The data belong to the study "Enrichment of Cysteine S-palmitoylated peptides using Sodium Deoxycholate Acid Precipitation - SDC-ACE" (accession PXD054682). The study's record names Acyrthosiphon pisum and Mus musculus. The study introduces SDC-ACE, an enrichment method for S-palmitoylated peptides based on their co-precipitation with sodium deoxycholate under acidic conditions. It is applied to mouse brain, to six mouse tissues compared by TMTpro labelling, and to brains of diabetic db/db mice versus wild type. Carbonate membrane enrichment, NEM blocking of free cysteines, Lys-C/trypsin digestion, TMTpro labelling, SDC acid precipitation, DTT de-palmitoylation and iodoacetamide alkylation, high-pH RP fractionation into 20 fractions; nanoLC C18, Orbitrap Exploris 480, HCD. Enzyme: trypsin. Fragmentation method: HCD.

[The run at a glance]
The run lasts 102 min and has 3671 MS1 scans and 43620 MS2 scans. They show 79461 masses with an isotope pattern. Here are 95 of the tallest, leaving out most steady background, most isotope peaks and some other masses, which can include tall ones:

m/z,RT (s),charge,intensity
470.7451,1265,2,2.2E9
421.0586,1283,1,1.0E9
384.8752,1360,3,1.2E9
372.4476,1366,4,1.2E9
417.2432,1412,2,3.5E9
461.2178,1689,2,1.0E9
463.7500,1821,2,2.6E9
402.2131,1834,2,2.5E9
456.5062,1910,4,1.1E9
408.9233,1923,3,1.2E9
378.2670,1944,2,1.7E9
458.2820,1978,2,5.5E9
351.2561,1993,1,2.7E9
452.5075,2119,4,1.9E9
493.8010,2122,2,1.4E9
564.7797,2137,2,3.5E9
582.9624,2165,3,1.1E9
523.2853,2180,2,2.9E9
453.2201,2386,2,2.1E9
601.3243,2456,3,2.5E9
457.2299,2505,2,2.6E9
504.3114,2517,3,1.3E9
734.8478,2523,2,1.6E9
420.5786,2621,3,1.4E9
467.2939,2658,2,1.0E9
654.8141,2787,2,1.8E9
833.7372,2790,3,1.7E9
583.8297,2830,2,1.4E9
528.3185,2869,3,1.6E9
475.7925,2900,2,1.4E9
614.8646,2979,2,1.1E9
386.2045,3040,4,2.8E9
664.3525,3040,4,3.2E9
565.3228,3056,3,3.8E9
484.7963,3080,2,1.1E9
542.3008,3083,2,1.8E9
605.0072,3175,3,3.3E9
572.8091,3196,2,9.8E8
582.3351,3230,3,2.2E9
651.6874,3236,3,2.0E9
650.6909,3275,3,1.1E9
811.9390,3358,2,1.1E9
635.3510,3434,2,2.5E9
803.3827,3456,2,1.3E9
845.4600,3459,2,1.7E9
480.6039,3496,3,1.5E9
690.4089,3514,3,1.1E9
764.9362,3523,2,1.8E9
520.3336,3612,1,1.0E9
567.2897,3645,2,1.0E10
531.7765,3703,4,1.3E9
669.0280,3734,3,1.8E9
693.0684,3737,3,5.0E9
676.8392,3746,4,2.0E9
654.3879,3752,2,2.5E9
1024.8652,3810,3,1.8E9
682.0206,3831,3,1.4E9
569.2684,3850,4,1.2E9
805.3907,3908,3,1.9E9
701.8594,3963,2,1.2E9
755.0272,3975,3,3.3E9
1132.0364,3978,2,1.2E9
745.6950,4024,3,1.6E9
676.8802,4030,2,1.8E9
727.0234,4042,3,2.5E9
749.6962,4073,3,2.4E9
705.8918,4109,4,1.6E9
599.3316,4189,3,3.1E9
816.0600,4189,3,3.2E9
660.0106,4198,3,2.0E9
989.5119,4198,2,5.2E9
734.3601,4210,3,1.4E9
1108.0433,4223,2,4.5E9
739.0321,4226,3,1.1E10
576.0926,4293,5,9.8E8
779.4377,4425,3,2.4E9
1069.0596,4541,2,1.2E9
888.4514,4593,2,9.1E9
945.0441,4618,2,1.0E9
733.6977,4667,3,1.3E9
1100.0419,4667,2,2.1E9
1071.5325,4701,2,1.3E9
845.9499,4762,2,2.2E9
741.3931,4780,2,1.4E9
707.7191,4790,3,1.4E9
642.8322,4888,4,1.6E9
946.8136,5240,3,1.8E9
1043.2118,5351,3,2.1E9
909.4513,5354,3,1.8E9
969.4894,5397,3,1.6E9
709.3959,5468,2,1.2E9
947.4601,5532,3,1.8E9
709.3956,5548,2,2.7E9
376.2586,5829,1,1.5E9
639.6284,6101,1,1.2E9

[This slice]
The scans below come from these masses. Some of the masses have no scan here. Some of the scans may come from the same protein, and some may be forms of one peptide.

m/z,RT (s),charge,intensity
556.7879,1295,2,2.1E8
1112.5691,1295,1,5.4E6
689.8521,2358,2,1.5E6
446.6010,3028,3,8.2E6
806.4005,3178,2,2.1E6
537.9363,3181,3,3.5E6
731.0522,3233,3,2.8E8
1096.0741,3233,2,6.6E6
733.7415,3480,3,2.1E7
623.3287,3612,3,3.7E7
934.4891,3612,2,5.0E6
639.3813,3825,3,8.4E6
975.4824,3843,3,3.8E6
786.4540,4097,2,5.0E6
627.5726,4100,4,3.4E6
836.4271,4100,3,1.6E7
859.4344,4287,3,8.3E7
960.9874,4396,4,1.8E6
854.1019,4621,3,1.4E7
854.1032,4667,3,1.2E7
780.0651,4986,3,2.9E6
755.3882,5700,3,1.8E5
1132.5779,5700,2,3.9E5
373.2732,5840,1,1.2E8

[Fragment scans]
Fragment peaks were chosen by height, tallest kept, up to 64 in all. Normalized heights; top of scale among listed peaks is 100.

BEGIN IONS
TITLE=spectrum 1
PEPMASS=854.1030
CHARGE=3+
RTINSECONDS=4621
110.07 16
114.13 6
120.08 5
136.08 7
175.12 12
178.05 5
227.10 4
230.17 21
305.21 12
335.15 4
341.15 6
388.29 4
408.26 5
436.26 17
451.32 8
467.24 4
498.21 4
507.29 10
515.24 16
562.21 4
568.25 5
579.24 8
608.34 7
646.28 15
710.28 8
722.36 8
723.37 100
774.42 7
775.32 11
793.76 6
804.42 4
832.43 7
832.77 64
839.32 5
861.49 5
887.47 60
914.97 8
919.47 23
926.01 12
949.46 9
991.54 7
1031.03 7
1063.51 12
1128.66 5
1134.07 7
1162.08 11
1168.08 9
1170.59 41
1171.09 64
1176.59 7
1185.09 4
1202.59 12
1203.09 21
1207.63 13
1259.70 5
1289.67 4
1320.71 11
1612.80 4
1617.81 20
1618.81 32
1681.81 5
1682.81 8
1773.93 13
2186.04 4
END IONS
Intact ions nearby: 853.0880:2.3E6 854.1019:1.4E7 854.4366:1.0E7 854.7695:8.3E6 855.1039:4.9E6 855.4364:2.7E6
Best hit: (+304.21)-MATDPENIIK(+304.21)EMPM(+15.99)C(+57.02)R
Posterior probability: 0.99
Competing matches: none close
From: Synaptophysin (Syp, Q62277)
Assigned peaks:
723.37 → b4
832.77 → precursor-CH4SO^3
887.47 → y12-CH4SO^2
919.47 → y12^2
436.26 → b1
515.24 → y4-CH4SO
646.28 → y5-CH4SO
1773.93 → y12-CH4SO
1207.63 → y7-CH4SO
926.01 → b11^2
1063.51 → b7
175.12 → y1
305.21 → cleaved tag
1320.71 → y8-CH4SO
775.32 → y6-CH4SO
507.29 → b2
949.46 → b6
579.24 → y4
710.28 → y5
1176.59 → b8
608.34 → b3
991.54 → b12^2
341.15 → PEN internal
861.49 → b10^2
839.32 → y6
408.26 → a1
1289.67 → b9
562.21 → y4-NH3
1185.09 → b15-NH3^2
335.15 → y2

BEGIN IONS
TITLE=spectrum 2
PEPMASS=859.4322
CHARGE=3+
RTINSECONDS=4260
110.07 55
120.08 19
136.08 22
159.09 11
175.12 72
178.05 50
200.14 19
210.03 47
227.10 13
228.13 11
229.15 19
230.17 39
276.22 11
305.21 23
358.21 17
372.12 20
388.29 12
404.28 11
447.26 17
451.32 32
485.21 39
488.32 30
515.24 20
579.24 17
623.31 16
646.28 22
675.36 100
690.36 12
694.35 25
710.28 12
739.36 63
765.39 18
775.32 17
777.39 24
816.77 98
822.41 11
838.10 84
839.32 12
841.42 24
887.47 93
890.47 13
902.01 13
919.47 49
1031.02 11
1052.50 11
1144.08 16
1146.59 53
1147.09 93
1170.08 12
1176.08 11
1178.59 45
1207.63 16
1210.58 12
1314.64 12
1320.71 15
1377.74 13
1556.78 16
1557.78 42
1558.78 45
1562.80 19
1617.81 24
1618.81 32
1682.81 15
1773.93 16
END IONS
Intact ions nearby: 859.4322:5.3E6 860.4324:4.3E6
Against scan 1, the neutral mass is about 15.99 Da heavier. Shared peaks include that scan's y1, y4, y5, y6 and y12^2. Moved by the same mass: scan 1's b4 to 739.36.
Best hit: (+304.21)-M(+15.99)ATDPENIIK(+304.21)EMPM(+15.99)C(+57.02)R
Posterior probability: 0.90
Competing matches: none close
From: Synaptophysin (Syp, Q62277)
Assigned peaks:
675.36 → b4-CH4SO
887.47 → y12-CH4SO^2
838.10 → precursor-CH4SO^3
175.12 → y1
739.36 → b4
919.47 → y12^2
305.21 → cleaved tag
646.28 → y5-CH4SO
515.24 → y4-CH4SO
579.24 → y4
775.32 → y6-CH4SO
1207.63 → y7-CH4SO
1773.93 → y12-CH4SO
1320.71 → y8-CH4SO
839.32 → y6
710.28 → y5

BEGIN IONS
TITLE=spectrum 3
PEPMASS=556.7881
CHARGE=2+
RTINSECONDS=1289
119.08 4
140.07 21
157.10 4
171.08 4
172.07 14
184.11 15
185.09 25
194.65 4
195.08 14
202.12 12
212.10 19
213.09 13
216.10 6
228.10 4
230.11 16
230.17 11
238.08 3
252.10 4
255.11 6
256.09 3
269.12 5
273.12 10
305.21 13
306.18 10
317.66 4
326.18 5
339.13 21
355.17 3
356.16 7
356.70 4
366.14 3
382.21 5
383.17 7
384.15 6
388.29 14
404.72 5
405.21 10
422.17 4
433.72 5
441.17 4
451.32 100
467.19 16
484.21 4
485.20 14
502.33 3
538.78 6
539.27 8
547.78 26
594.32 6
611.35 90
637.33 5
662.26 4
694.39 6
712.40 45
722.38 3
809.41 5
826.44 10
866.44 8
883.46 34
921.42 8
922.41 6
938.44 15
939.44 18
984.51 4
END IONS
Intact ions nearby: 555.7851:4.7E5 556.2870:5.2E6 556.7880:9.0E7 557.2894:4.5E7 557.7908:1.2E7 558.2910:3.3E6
Best hit: QTGNTC(+57.02)K(+304.21)
Posterior probability: 0.99
Competing matches: none close
From: Synaptophysin (Syp, Q62277)
Assigned peaks:
451.32 → y1
611.35 → y2
712.40 → y3
883.46 → y5
547.78 → precursor-H2O^2
212.10 → b2-H2O
230.11 → b2
485.20 → b5-NH3
172.07 → GN internal
213.09 → b2-NH3
305.21 → cleaved tag
202.12 → a2
405.21 → y4-NH3^2
273.12 → TGN internal
826.44 → y4
866.44 → y5-NH3
383.17 → b4-H2O
384.15 → b4-NH3
216.10 → NT internal
255.11 → TGN-H2O internal
594.32 → y2-NH3
694.39 → y3-H2O
404.72 → y4-H2O^2
269.12 → b3-H2O
809.41 → y4-NH3
433.72 → y5-NH3^2
984.51 → y6
662.26 → b6
484.21 → b5-H2O

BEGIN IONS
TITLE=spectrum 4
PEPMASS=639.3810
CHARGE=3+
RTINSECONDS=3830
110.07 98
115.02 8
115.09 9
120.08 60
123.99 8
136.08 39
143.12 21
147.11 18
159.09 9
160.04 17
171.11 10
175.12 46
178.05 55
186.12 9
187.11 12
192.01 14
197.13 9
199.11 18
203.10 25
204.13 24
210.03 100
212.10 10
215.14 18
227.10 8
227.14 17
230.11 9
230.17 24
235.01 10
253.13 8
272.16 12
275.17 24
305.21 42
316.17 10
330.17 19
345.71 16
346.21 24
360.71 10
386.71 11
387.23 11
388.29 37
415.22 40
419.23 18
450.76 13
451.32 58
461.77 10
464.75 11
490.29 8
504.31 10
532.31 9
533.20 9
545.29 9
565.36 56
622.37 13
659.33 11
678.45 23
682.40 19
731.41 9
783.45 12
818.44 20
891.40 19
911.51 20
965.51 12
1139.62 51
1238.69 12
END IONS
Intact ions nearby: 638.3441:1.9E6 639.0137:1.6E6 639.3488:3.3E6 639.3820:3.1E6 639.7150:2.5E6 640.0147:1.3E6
Best hit: GLNRIQTQIDVINK(+304.21)
Posterior probability: 0.99
Competing matches: none close
From: Calcium-transporting ATPase (Atp2b4, F7AAP4)
Assigned peaks:
451.32 → y1
565.36 → y2
1139.62 → b10
305.21 → cleaved tag
678.45 → y3
143.12 → a2
911.51 → b8
682.40 → b6
783.45 → b7
1238.69 → b11
171.11 → b2

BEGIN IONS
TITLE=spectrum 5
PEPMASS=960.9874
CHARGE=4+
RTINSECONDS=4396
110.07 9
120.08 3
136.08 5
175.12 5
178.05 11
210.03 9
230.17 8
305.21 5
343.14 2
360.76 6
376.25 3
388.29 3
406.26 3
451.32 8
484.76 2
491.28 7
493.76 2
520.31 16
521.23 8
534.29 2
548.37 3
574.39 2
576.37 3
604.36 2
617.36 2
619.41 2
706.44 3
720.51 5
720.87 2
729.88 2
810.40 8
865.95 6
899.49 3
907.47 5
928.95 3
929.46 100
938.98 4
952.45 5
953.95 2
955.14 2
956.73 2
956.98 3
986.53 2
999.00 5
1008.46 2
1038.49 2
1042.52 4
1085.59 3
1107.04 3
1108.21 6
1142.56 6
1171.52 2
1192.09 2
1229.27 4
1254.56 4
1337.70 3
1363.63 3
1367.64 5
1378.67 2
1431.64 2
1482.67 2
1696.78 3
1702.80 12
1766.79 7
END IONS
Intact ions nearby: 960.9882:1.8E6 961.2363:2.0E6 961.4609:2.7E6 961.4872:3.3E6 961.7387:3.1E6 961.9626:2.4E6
Best hit: (+304.21)-TNPPGQSVSANTVAESHEGEFGC(+57.02)TLMDLRK(+304.21)
Posterior probability: 0.90
Competing matches: none close
From: Calcium-transporting ATPase (Atp2b4, F7AAP4)
Assigned peaks:
520.31 → b2
110.07 → imm(H)
451.32 → y1
865.95 → y12^2
360.76 → y3^2
1142.56 → y17^2
720.51 → y3
999.00 → y14^2
305.21 → cleaved tag
1042.52 → y15^2
120.08 → imm(F)
406.26 → b1
1085.59 → b8
899.49 → b6
956.98 → precursor-NH3^4 13C
1107.04 → y16^2
617.36 → b3
956.73 → precursor-NH3^4
1378.67 → y22^2
1192.09 → y18^2
986.53 → b7

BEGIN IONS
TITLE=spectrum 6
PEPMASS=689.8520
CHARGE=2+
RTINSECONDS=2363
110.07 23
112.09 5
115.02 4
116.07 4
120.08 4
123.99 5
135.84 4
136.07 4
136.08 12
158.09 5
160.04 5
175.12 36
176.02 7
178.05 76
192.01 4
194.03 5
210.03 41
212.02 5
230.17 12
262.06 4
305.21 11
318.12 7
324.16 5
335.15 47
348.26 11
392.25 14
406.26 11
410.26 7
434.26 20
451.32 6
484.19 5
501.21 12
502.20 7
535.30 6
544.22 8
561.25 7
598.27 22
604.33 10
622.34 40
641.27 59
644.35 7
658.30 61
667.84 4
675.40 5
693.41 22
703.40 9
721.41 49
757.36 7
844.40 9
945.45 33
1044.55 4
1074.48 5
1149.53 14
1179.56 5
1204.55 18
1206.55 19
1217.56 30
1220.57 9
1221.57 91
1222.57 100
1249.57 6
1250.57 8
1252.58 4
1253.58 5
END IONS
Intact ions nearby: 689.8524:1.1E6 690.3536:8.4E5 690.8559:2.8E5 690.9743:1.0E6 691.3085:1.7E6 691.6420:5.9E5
Best hit: (+304.21)-ETSVPPEC(+57.02)R
Posterior probability: 0.99
Competing matches: none close
From: ALS2 C-terminal-like protein (Als2cl, Q60I26)
Assigned peaks:
658.30 → y5
641.27 → y5-NH3
721.41 → b4
335.15 → y2
622.34 → b3
175.12 → y1
945.45 → y8
693.41 → a4
434.26 → b1
406.26 → a1
305.21 → cleaved tag
604.33 → b3-H2O
703.40 → b4-H2O
844.40 → y7
544.22 → y4-NH3
561.25 → y4
318.12 → y2-NH3
757.36 → y6
535.30 → b2
484.19 → PPEC(+57.02) internal
112.09 → imm(R-NH3)
324.16 → PPE internal
158.09 → y1-NH3
1044.55 → b7

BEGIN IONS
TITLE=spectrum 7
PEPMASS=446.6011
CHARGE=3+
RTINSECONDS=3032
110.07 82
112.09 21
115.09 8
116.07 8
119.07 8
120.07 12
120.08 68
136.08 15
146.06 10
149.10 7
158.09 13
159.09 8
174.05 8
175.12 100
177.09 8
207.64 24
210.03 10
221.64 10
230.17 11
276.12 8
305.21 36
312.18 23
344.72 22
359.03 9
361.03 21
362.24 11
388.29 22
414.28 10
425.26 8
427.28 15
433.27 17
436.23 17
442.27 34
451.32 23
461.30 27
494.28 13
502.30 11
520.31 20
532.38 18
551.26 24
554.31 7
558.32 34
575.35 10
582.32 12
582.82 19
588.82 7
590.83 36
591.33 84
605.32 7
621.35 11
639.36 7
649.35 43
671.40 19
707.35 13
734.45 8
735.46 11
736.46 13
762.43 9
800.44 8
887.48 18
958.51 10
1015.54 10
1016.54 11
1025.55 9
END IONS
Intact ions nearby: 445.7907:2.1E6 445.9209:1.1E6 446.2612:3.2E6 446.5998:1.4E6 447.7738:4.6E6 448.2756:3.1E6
Best hit: (+304.21)-GASEIMLRR at M+1
Posterior probability: 0.90
Competing matches: none close
From: Calcium-transporting ATPase (Atp2b4, F7AAP4)
Assigned peaks:
175.12 → y1
649.35 → b4
305.21 → cleaved tag
558.32 → y4-NH3
344.72 → y5^2
112.09 → imm(R-NH3)
520.31 → b3
671.40 → y5-NH3
887.48 → y7-NH3
433.27 → b2
427.28 → y3-NH3
158.09 → y1-NH3
362.24 → b1
621.35 → a4
502.30 → b3-H2O
575.35 → y4
958.51 → y8-NH3
762.43 → b5
800.44 → y6-NH3

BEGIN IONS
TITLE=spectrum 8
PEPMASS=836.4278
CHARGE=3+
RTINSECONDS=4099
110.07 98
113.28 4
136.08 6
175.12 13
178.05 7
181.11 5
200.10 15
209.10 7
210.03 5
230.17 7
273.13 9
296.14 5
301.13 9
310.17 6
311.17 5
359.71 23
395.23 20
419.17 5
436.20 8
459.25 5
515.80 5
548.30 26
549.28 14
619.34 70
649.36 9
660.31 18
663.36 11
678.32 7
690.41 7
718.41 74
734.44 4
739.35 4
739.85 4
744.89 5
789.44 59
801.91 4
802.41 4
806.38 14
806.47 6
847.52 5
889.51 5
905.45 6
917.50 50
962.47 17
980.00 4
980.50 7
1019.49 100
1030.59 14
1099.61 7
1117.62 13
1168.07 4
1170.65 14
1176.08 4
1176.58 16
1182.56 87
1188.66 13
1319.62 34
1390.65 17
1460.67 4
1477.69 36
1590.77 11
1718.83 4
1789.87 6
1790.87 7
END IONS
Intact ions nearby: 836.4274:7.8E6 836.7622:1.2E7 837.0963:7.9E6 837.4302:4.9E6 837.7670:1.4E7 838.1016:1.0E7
Best hit: (+304.21)-GADAVAQISAHYGGVQEIC(+57.02)TR
Posterior probability: 0.99
Competing matches: none close
From: Calcium-transporting ATPase (Atp2b4, F7AAP4)
Assigned peaks:
1019.49 → y9
110.07 → imm(H)
1182.56 → y10
718.41 → b5
619.34 → b4
789.44 → b6
917.50 → b7
1477.69 → y13
1319.62 → y11
548.30 → b3
660.31 → y11^2
1390.65 → y12
962.47 → y8
200.10 → AQ internal
1030.59 → b8
1170.65 → b10-H2O
806.38 → y6
549.28 → y4
1188.66 → b10
1117.62 → b9
175.12 → y1
663.36 → b11^2
1590.77 → y14
273.13 → HY-CO internal
301.13 → HY internal
436.20 → y3
678.32 → y5
1099.61 → b9-H2O
980.50 → y18^2
1790.87 → y16 13C
690.41 → a5
209.10 → AH internal
905.45 → y7
136.08 → imm(Y)
1789.87 → y16
889.51 → a7
744.89 → b12^2
296.14 → SAH internal
419.17 → y3-NH3
181.11 → AH-CO internal
802.41 → b14^2 13C
980.00 → b17^2
1718.83 → y15
801.91 → b14^2
739.85 → y13^2 13C
739.35 → y13^2
1460.67 → y13-NH3

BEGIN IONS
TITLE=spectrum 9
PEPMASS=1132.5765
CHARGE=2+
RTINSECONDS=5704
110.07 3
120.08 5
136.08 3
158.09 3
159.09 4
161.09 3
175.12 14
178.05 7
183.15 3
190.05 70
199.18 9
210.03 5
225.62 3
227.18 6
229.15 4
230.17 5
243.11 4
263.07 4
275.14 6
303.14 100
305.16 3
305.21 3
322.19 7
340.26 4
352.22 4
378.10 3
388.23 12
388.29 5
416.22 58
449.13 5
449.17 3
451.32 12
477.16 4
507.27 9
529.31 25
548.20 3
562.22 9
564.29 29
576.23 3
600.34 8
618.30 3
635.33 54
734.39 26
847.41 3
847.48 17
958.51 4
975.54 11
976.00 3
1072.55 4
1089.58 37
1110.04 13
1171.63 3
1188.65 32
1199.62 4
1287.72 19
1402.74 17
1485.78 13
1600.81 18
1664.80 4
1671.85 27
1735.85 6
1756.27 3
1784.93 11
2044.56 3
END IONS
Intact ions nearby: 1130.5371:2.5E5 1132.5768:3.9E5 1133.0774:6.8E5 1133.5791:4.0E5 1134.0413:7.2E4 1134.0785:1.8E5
Best hit: (+42.01)-M(+15.99)LLLADM(+15.99)DVVNQLVAGGQFR
Posterior probability: 0.99
Competing matches: none close
From: Synaptophysin (Syp, Q62277)
Assigned peaks:
303.14 → b2
190.05 → b1
416.22 → b3
635.33 → y6
1089.58 → y10
1188.65 → y11
564.29 → y5
1671.85 → y16-CH4SO
734.39 → y7
529.31 → b4
1287.72 → y12
1600.81 → y15-CH4SO
847.48 → y8
1402.74 → y13
175.12 → y1
1485.78 → y14-CH4SO
388.23 → a3
1784.93 → y17-CH4SO
975.54 → y9
199.18 → LL-CO internal
507.27 → y4
600.34 → b5
322.19 → y2
1735.85 → y16
275.14 → a2
227.18 → LL internal
449.13 → ADM(+15.99)D internal
120.08 → imm(F)
243.11 → NQ internal
1664.80 → y15
1072.55 → y10-NH3
958.51 → y9-NH3
263.07 → DM(+15.99) internal
352.22 → b3-CH4SO
340.26 → LLL internal
477.16 → DM(+15.99)DV internal
618.30 → y6-NH3
378.10 → DM(+15.99)D internal
158.09 → y1-NH3
1171.63 → y11-NH3
305.16 → y2-NH3

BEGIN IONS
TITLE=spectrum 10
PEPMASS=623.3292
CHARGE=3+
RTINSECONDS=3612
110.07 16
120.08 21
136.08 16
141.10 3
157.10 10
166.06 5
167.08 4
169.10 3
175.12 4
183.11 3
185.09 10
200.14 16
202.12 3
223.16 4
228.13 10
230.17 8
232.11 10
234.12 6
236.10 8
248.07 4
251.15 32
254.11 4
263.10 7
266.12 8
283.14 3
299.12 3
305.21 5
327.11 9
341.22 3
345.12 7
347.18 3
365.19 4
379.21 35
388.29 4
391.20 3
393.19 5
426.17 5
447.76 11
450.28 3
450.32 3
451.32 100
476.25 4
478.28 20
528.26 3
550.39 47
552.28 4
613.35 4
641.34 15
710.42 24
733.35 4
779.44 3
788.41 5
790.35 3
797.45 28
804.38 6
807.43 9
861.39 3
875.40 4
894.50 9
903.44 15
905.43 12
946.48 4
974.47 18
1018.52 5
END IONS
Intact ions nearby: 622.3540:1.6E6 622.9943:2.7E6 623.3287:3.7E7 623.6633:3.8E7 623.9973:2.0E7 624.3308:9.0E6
Best hit: LHQVYFDAPSC(+57.02)VK(+304.21)
Posterior probability: 0.99
Competing matches: none close
From: Synaptophysin (Syp, Q62277)
Assigned peaks:
451.32 → y1
550.39 → y2
379.21 → b3
251.15 → b2
797.45 → y4
710.42 → y3
120.08 → imm(F)
478.28 → b4
974.47 → b8
200.14 → QV-CO internal
110.07 → imm(H)
136.08 → imm(Y)
641.34 → b5
903.44 → b7
447.76 → y5^2
185.09 → PS internal
157.10 → PS-CO internal
228.13 → QV internal
327.11 → PSC(+57.02)-H2O internal
894.50 → y5
266.12 → HQ internal
263.10 → FD internal
345.12 → PSC(+57.02) internal
426.17 → YFD internal
305.21 → cleaved tag
788.41 → b6
223.16 → a2
365.19 → HQV internal
167.08 → PS-H2O internal
946.48 → a8
613.35 → a5
248.07 → SC(+57.02) internal
141.10 → AP-CO internal
391.20 → QVY internal
450.28 → a4
779.44 → y4-H2O
528.26 → HQVY internal
169.10 → AP internal

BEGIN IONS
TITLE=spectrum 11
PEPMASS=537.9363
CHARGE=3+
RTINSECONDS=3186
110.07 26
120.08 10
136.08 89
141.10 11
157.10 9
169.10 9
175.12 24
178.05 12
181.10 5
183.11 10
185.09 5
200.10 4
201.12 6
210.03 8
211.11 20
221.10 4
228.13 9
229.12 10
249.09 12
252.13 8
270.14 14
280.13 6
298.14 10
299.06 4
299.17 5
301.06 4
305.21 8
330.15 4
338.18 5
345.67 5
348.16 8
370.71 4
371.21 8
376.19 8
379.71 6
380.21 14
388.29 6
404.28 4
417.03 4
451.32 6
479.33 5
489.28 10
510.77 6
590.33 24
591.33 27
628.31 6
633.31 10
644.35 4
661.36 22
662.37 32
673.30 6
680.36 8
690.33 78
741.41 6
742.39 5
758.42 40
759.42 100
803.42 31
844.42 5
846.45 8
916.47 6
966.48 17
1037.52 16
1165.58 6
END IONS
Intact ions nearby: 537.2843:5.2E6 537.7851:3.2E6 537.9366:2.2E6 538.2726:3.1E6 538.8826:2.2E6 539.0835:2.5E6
Best hit: M(+15.99)TVVQAYIGGTHYR
Posterior probability: 0.99
Competing matches: none close
From: Calcium-transporting ATPase (Atp2b4, F7AAP4)
Assigned peaks:
136.08 → imm(Y)
690.33 → y6
803.42 → y7
110.07 → imm(H)
175.12 → y1
966.48 → y8
1037.52 → y9
249.09 → b2
633.31 → y5
228.13 → IGG internal
348.16 → b3
673.30 → y6-NH3
1165.58 → y10
628.31 → b6-H2O
185.09 → b2-CH4SO
299.17 → VQA internal
338.18 → y2
345.67 → y6^2
221.10 → a2
330.15 → b3-H2O

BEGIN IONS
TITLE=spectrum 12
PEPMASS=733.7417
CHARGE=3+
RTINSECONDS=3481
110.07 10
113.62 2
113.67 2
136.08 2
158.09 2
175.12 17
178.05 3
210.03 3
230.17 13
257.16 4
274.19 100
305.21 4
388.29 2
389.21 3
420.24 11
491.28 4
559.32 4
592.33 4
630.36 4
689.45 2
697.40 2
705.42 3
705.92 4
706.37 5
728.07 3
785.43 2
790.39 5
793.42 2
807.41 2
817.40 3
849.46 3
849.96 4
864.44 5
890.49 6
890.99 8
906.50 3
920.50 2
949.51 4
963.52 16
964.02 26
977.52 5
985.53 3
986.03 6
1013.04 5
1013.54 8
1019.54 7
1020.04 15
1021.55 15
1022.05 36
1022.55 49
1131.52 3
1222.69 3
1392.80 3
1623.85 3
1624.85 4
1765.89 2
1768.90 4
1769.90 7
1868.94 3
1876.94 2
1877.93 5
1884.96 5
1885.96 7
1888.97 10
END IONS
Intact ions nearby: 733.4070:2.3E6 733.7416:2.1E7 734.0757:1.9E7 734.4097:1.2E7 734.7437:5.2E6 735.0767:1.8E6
Best hit: (+304.21)-DATNTGIK(+304.21)C(+57.02)AGIDVR
Posterior probability: 0.99
Competing matches: none close
From: Methionine aminopeptidase 2 (Metap2, O08663)
Assigned peaks:
274.19 → y2
964.02 → b13^2 13C
175.12 → y1
963.52 → b13^2
420.24 → b1
890.99 → y14^2 13C
890.49 → y14^2
864.44 → b6
977.52 → b7
790.39 → y7
706.37 → b4
491.28 → b2
592.33 → b3
849.96 → b11^2 13C
305.21 → cleaved tag
630.36 → y6
705.92 → b8^2 13C
559.32 → y5
257.16 → y2-NH3
705.42 → b8^2
1222.69 → y8
728.07 → precursor-NH3^3
1392.80 → y10
849.46 → b11^2
389.21 → y3
785.43 → b9^2
807.41 → b5
158.09 → y1-NH3

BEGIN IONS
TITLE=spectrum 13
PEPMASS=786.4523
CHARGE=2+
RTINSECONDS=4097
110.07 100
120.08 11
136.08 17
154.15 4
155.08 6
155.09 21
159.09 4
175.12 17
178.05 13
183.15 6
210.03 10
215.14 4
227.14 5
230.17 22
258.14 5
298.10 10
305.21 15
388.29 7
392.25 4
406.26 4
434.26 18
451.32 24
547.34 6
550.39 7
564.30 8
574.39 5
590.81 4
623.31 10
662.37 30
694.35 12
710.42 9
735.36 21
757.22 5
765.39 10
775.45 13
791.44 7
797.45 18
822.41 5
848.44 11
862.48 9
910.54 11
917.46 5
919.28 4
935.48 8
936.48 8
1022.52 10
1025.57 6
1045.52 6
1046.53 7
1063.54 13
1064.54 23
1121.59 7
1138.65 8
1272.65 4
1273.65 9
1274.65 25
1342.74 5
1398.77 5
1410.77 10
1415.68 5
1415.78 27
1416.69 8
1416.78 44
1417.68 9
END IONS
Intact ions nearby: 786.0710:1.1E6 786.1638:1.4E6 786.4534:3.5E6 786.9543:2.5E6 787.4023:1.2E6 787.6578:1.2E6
Best hit: (+304.21)-EIDISC(+57.02)VK(+304.21)
Posterior probability: 0.99
Competing matches: none close
From: Ephrin type-B receptor 2 (Ephb2, P54763)
Assigned peaks:
662.37 → b3
451.32 → y1
434.26 → b1
797.45 → y4
305.21 → cleaved tag
775.45 → b4
910.54 → y5
1022.52 → b6
862.48 → b5
710.42 → y3
1138.65 → y7
1121.59 → b7
550.39 → y2
547.34 → b2
406.26 → a1

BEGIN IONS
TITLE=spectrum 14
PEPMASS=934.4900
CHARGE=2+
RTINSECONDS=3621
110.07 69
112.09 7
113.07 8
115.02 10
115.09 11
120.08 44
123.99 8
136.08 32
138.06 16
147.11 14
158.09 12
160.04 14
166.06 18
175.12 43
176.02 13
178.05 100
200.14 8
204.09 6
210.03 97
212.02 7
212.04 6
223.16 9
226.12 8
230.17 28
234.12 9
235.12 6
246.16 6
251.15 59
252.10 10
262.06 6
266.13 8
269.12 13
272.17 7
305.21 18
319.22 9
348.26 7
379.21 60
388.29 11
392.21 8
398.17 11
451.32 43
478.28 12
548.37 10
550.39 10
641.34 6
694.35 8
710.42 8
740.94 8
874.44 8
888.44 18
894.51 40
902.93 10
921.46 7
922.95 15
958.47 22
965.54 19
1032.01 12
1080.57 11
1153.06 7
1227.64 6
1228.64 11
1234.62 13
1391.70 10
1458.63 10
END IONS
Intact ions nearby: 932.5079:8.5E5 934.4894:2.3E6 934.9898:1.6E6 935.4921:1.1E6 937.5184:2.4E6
The same neutral mass as scan 10, at another charge and at about the same time. Recurring here: that scan's b2, b3, b4, b5, y1, y2, y3 and y5.
Best hit: LHQVYFDAPSC(+57.02)VK(+304.21)
Posterior probability: 0.99
Competing matches: none close
From: Synaptophysin (Syp, Q62277)
Assigned peaks:
110.07 → imm(H)
379.21 → b3
251.15 → b2
120.08 → imm(F)
451.32 → y1
894.51 → y5
136.08 → imm(Y)
965.54 → y6
305.21 → cleaved tag
478.28 → b4
1080.57 → y7
550.39 → y2
223.16 → a2
710.42 → y3
1227.64 → y8
641.34 → b5

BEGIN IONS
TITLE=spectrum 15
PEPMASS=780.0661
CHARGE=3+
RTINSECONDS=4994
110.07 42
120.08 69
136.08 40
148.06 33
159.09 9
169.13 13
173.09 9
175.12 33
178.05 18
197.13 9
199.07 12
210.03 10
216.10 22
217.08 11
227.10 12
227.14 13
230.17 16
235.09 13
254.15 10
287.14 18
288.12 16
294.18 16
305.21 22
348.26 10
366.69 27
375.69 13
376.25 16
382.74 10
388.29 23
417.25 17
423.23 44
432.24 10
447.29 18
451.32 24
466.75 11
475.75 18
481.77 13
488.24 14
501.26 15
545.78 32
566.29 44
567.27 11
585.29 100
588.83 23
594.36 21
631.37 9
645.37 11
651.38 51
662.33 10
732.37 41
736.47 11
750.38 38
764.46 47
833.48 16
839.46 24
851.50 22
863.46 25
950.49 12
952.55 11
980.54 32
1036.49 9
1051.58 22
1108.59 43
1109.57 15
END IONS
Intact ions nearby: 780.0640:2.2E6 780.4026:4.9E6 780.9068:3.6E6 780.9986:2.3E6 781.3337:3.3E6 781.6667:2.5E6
Best hit: (+304.21)-TC(+57.02)PSISSAISSAVTSPPVGSE
Posterior probability: 0.90
Competing matches: none close
From: Calcium-transporting ATPase (Atp2b4, F7AAP4)
Assigned peaks:
585.29 → y6
566.29 → b2
732.37 → b4-H2O
750.38 → b4
148.06 → y1
863.46 → b5
305.21 → cleaved tag
294.18 → PPV internal
488.24 → y5
235.09 → y2
950.49 → b6
217.08 → y2-H2O
567.27 → y6-H2O
254.15 → PVG internal

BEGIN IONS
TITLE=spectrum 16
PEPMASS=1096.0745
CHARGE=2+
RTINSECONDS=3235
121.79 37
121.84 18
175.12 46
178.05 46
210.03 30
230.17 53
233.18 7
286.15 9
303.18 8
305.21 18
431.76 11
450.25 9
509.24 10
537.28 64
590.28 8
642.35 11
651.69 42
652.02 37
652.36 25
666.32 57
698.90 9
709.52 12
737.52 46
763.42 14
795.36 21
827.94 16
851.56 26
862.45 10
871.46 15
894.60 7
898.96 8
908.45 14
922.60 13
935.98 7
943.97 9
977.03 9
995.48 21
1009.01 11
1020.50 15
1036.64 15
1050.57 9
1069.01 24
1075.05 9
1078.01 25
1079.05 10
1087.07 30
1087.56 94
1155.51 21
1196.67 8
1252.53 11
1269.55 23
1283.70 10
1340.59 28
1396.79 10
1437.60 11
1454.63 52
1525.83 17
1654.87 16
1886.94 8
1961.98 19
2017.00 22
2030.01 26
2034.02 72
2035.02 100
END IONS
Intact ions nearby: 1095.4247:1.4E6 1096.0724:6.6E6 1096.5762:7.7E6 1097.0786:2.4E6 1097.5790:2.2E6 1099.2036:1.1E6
Best hit: (+304.21)-K(+304.21)NANC(+57.02)SIEESFQR
Posterior probability: 0.99
Competing matches: none close
From: Hydroxymethylglutaryl-CoA lyase, mitochondrial (Hmgcl, P38060)
Assigned peaks:
1087.56 → precursor-NH3^2
537.28 → y4
666.32 → y5
1454.63 → y12
737.52 → b1
175.12 → y1
1087.07 → precursor-H2O^2
1340.59 → y11
851.56 → b2
1269.55 → y10
1155.51 → y9
795.36 → y6
995.48 → y8
305.21 → cleaved tag
1525.83 → b8
827.94 → b9^2
1654.87 → b9
871.46 → b10^2
1036.64 → b4
908.45 → y7
763.42 → b8^2
922.60 → b3
709.52 → a1
642.35 → b6^2
1009.01 → b12^2
1437.60 → y12-NH3
1252.53 → y10-NH3
1283.70 → b6
1396.79 → b7
862.45 → b10-H2O^2
450.25 → y3
286.15 → y2-NH3
698.90 → b7^2
303.18 → y2
1196.67 → b5
894.60 → a3
935.98 → b11-H2O^2

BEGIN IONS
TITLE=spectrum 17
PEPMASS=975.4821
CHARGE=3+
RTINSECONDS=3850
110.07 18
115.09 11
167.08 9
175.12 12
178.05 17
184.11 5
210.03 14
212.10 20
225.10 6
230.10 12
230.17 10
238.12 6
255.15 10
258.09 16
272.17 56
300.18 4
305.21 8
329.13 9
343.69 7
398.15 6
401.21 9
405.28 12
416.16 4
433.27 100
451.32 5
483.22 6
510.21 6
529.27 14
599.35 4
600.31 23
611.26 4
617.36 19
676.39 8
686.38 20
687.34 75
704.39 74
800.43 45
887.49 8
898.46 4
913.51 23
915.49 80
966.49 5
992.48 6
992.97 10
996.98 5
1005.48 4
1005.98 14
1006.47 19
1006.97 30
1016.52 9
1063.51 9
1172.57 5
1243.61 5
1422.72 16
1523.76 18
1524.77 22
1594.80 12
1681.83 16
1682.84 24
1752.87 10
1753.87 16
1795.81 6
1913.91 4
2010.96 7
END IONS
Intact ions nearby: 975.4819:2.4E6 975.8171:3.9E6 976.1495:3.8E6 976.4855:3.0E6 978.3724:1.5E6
Best hit: (+304.21)-GAC(+57.02)TRC(+57.02)GDN(+0.98)VQYAPRQLGLTEPR
Posterior probability: 0.20
Competing matches: (+304.21)-GAC(+57.02)TRC(+57.02)GDNVQ(+0.98)YAPRQLGLTEPR - 0.20; (+304.21)-GAC(+57.02)TRC(+57.02)GDNVQYAPRQLGLTEPR at M+1 - 0.15
From: Ephrin type-B receptor 2 (Ephb2, P54763), if the peptide is right
Assigned peaks (first sequence):
433.27 → b2
272.17 → y2
1006.97 → b15^2 13C
913.51 → y8
1006.47 → b15^2
405.28 → a2
175.12 → y1
255.15 → y2-NH3
401.21 → y3
305.21 → cleaved tag
992.48 → b6-H2O

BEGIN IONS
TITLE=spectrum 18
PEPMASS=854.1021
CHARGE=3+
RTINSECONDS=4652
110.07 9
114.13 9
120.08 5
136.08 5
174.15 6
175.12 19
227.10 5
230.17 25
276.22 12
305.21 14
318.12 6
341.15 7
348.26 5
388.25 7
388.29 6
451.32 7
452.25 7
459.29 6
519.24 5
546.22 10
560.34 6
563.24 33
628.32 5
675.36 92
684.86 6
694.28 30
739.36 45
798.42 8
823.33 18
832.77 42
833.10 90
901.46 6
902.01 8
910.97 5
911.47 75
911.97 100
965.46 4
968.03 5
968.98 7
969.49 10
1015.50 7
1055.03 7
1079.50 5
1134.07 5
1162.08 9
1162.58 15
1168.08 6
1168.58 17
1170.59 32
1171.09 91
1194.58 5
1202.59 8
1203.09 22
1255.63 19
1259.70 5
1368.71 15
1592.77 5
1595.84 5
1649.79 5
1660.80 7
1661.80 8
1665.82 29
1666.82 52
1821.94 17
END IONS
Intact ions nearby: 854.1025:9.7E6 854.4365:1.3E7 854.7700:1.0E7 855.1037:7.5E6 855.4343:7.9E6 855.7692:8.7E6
Compared with scan 2, this peptide measures about 15.99 Da lighter. The peaks in common include scan 2's b4 and y1. Moved by the same mass, divided by the ion's charge: scan 2's y4 to 563.24, y5 to 694.28, y6 to 823.33, y12^2 to 911.47.
Best hit: (+304.21)-M(+15.99)ATDPENIIK(+304.21)EMPMC(+57.02)R
Posterior probability: 0.99
Competing matches: none close
From: Synaptophysin (Syp, Q62277)
Assigned peaks:
911.97 → y12^2 13C
675.36 → b4-CH4SO
833.10 → precursor-CH4SO^3 13C
911.47 → y12^2
739.36 → b4
832.77 → precursor-CH4SO^3
563.24 → y4
694.28 → y5
175.12 → y1
1255.63 → y7
823.33 → y6
1821.94 → y12
1368.71 → y8
305.21 → cleaved tag
546.22 → y4-NH3
969.49 → y13^2 13C
798.42 → y10^2
452.25 → b1
968.98 → y13^2
341.15 → PEN internal
1015.50 → b7-CH4SO
1055.03 → y15^2
560.34 → b3-CH4SO
318.12 → y2-NH3
901.46 → b6-CH4SO
684.86 → y8^2
459.29 → b2-CH4SO
1079.50 → b7
1595.84 → y10
628.32 → y7^2
965.46 → b6

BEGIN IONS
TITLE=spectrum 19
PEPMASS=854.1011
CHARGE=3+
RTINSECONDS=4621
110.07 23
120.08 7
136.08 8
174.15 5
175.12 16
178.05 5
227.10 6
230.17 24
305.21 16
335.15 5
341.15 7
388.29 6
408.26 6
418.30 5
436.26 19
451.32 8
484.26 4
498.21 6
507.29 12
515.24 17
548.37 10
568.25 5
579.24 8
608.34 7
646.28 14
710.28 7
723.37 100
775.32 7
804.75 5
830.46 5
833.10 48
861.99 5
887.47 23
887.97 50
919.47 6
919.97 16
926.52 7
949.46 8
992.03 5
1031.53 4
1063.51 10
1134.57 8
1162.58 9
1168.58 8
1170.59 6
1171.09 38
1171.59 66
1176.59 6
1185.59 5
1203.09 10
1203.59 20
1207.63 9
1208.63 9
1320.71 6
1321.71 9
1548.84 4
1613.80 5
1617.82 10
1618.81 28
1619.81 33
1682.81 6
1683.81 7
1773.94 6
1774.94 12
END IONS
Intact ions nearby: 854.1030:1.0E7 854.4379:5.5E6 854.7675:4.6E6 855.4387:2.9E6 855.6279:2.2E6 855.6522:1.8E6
The same precursor as scan 1 and at about the same time. Shared peaks include scan 1's b6, b7, b8, y1, y2, y4, y5 and y12^2.
Best hit: (+304.21)-MATDPENIIK(+304.21)EMPM(+15.99)C(+57.02)R
Posterior probability: 0.95
Competing matches: none close
From: Synaptophysin (Syp, Q62277)
Assigned peaks:
723.37 → b4
887.47 → y12-CH4SO^2
436.26 → b1
515.24 → y4-CH4SO
305.21 → cleaved tag
175.12 → y1
646.28 → y5-CH4SO
1774.94 → y12-CH4SO 13C
507.29 → b2
1063.51 → b7
1208.63 → y7-CH4SO 13C
1207.63 → y7-CH4SO
1321.71 → y8-CH4SO 13C
949.46 → b6
579.24 → y4
608.34 → b3
341.15 → PEN internal
775.32 → y6-CH4SO
710.28 → y5
1320.71 → y8-CH4SO
1176.59 → b8
919.47 → y12^2
408.26 → a1
1773.94 → y12-CH4SO
335.15 → y2

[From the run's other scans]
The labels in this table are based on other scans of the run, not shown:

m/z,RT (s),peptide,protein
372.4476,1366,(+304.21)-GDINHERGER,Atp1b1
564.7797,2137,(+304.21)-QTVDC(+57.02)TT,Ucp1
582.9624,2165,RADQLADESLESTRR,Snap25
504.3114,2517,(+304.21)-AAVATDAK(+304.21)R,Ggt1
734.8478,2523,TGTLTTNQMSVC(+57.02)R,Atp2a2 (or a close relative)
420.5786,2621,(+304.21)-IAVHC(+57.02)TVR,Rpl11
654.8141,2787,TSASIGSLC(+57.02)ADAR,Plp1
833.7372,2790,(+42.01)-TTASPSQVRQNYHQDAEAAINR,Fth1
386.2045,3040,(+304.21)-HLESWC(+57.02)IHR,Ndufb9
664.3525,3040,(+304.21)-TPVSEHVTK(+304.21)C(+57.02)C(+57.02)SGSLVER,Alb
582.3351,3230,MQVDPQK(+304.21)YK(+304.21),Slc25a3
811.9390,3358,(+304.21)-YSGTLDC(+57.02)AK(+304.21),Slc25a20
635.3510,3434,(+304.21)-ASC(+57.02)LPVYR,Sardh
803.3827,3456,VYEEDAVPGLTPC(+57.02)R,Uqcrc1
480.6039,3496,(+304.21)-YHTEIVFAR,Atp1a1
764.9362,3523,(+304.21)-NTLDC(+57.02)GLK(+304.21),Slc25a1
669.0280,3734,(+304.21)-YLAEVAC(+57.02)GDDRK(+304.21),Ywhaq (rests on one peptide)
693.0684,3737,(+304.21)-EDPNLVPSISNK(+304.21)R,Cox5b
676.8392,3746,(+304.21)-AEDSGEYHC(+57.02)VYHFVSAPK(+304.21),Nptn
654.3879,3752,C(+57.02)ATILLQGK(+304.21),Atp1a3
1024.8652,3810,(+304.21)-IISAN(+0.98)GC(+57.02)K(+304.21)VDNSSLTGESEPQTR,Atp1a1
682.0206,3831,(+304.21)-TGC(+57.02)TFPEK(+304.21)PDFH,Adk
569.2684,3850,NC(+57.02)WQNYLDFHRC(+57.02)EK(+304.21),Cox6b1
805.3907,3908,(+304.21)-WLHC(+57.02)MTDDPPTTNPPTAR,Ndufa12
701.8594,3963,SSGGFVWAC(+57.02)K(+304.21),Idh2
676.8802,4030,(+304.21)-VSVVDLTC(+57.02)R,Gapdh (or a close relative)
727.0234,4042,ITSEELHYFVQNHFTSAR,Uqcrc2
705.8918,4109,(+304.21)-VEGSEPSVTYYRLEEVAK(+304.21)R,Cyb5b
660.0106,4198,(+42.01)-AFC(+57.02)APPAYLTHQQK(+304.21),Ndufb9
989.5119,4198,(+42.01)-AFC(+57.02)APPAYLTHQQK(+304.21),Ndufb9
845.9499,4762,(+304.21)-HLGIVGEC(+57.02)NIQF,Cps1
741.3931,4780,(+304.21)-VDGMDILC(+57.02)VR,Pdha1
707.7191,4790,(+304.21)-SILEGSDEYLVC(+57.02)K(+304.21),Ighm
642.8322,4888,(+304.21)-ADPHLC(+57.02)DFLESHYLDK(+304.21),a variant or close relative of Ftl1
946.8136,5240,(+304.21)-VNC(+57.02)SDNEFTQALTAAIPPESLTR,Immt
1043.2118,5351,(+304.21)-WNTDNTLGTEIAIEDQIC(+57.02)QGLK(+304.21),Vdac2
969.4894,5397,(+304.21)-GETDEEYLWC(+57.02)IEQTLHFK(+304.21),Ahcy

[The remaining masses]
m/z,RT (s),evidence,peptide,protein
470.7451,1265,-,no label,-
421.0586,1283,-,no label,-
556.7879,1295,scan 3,QTGNTC(+57.02)K(+304.21),Syp
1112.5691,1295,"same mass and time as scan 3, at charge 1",QTGNTC(+57.02)K(+304.21),Syp
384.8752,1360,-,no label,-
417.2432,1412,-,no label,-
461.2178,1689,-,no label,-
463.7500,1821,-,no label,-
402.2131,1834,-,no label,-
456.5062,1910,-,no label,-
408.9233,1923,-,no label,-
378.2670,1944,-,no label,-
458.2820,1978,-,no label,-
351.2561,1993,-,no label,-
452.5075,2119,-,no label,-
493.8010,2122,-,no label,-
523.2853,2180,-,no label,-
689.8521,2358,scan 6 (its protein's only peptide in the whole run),(+304.21)-ETSVPPEC(+57.02)R,Als2cl (rests on one peptide)
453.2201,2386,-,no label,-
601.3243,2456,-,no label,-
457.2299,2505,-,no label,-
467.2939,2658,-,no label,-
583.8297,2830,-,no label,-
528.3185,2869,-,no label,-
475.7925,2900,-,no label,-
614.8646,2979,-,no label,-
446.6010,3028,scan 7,(+304.21)-GASEIMLRR at M+1,Atp2b4
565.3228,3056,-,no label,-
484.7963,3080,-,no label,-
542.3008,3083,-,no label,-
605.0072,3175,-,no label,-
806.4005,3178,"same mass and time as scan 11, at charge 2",M(+15.99)TVVQAYIGGTHYR,Atp2b4
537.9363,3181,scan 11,M(+15.99)TVVQAYIGGTHYR,Atp2b4
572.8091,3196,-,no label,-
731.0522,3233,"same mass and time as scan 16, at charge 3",(+304.21)-K(+304.21)NANC(+57.02)SIEESFQR,Hmgcl
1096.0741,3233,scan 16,(+304.21)-K(+304.21)NANC(+57.02)SIEESFQR,Hmgcl
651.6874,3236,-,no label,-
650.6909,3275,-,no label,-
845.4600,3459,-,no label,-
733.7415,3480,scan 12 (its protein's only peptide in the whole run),(+304.21)-DATNTGIK(+304.21)C(+57.02)AGIDVR,Metap2 (rests on one peptide)
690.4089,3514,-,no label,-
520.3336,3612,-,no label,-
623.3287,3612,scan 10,LHQVYFDAPSC(+57.02)VK(+304.21),Syp
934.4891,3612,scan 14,LHQVYFDAPSC(+57.02)VK(+304.21),Syp
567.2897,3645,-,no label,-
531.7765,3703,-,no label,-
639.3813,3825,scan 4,GLNRIQTQIDVINK(+304.21),Atp2b4
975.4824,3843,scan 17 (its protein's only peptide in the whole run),(+304.21)-GAC(+57.02)TRC(+57.02)GDN(+0.98)VQYAPRQLGLTEPR (only a guess),"Ephb2, if the peptide is right (rests on one peptide)"
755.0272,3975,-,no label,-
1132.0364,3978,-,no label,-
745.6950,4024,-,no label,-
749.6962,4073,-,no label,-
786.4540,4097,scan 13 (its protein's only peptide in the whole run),(+304.21)-EIDISC(+57.02)VK(+304.21),Ephb2 (rests on one peptide)
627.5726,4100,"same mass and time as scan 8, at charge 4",(+304.21)-GADAVAQISAHYGGVQEIC(+57.02)TR,Atp2b4
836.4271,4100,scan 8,(+304.21)-GADAVAQISAHYGGVQEIC(+57.02)TR,Atp2b4
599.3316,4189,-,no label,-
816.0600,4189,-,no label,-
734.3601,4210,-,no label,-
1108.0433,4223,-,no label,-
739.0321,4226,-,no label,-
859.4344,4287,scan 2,(+304.21)-M(+15.99)ATDPENIIK(+304.21)EMPM(+15.99)C(+57.02)R,Syp
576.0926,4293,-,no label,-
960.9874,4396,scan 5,(+304.21)-TNPPGQSVSANTVAESHEGEFGC(+57.02)TLMDLRK(+304.21),Atp2b4
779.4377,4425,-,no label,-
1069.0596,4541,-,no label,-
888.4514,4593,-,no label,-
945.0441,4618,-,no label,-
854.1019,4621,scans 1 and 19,(+304.21)-MATDPENIIK(+304.21)EMPM(+15.99)C(+57.02)R,Syp
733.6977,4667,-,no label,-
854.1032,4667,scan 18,(+304.21)-M(+15.99)ATDPENIIK(+304.21)EMPMC(+57.02)R,Syp
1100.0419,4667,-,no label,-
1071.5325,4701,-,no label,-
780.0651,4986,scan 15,(+304.21)-TC(+57.02)PSISSAISSAVTSPPVGSE,Atp2b4
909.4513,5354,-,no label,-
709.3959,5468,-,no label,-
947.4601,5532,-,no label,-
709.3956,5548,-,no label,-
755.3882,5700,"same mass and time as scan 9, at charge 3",(+42.01)-M(+15.99)LLLADM(+15.99)DVVNQLVAGGQFR,Syp
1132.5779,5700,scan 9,(+42.01)-M(+15.99)LLLADM(+15.99)DVVNQLVAGGQFR,Syp
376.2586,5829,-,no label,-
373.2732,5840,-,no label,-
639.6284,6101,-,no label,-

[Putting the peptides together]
- Scans 1, 2, 3, 9, 10, 14, 18 and 19: 4 peptides of Synaptophysin (Syp, Q62277). These scans cover residues 1-20, 77-89 and 170-192 of its 314 residues.
- Scans 4, 5, 7, 8, 11 and 15: 6 peptides of Calcium-transporting ATPase (Atp2b4, F7AAP4). These scans cover residues 2-31, 37-57, 476-489, 593-601, 1097-1110 and 1146-1166 of its 1166 residues.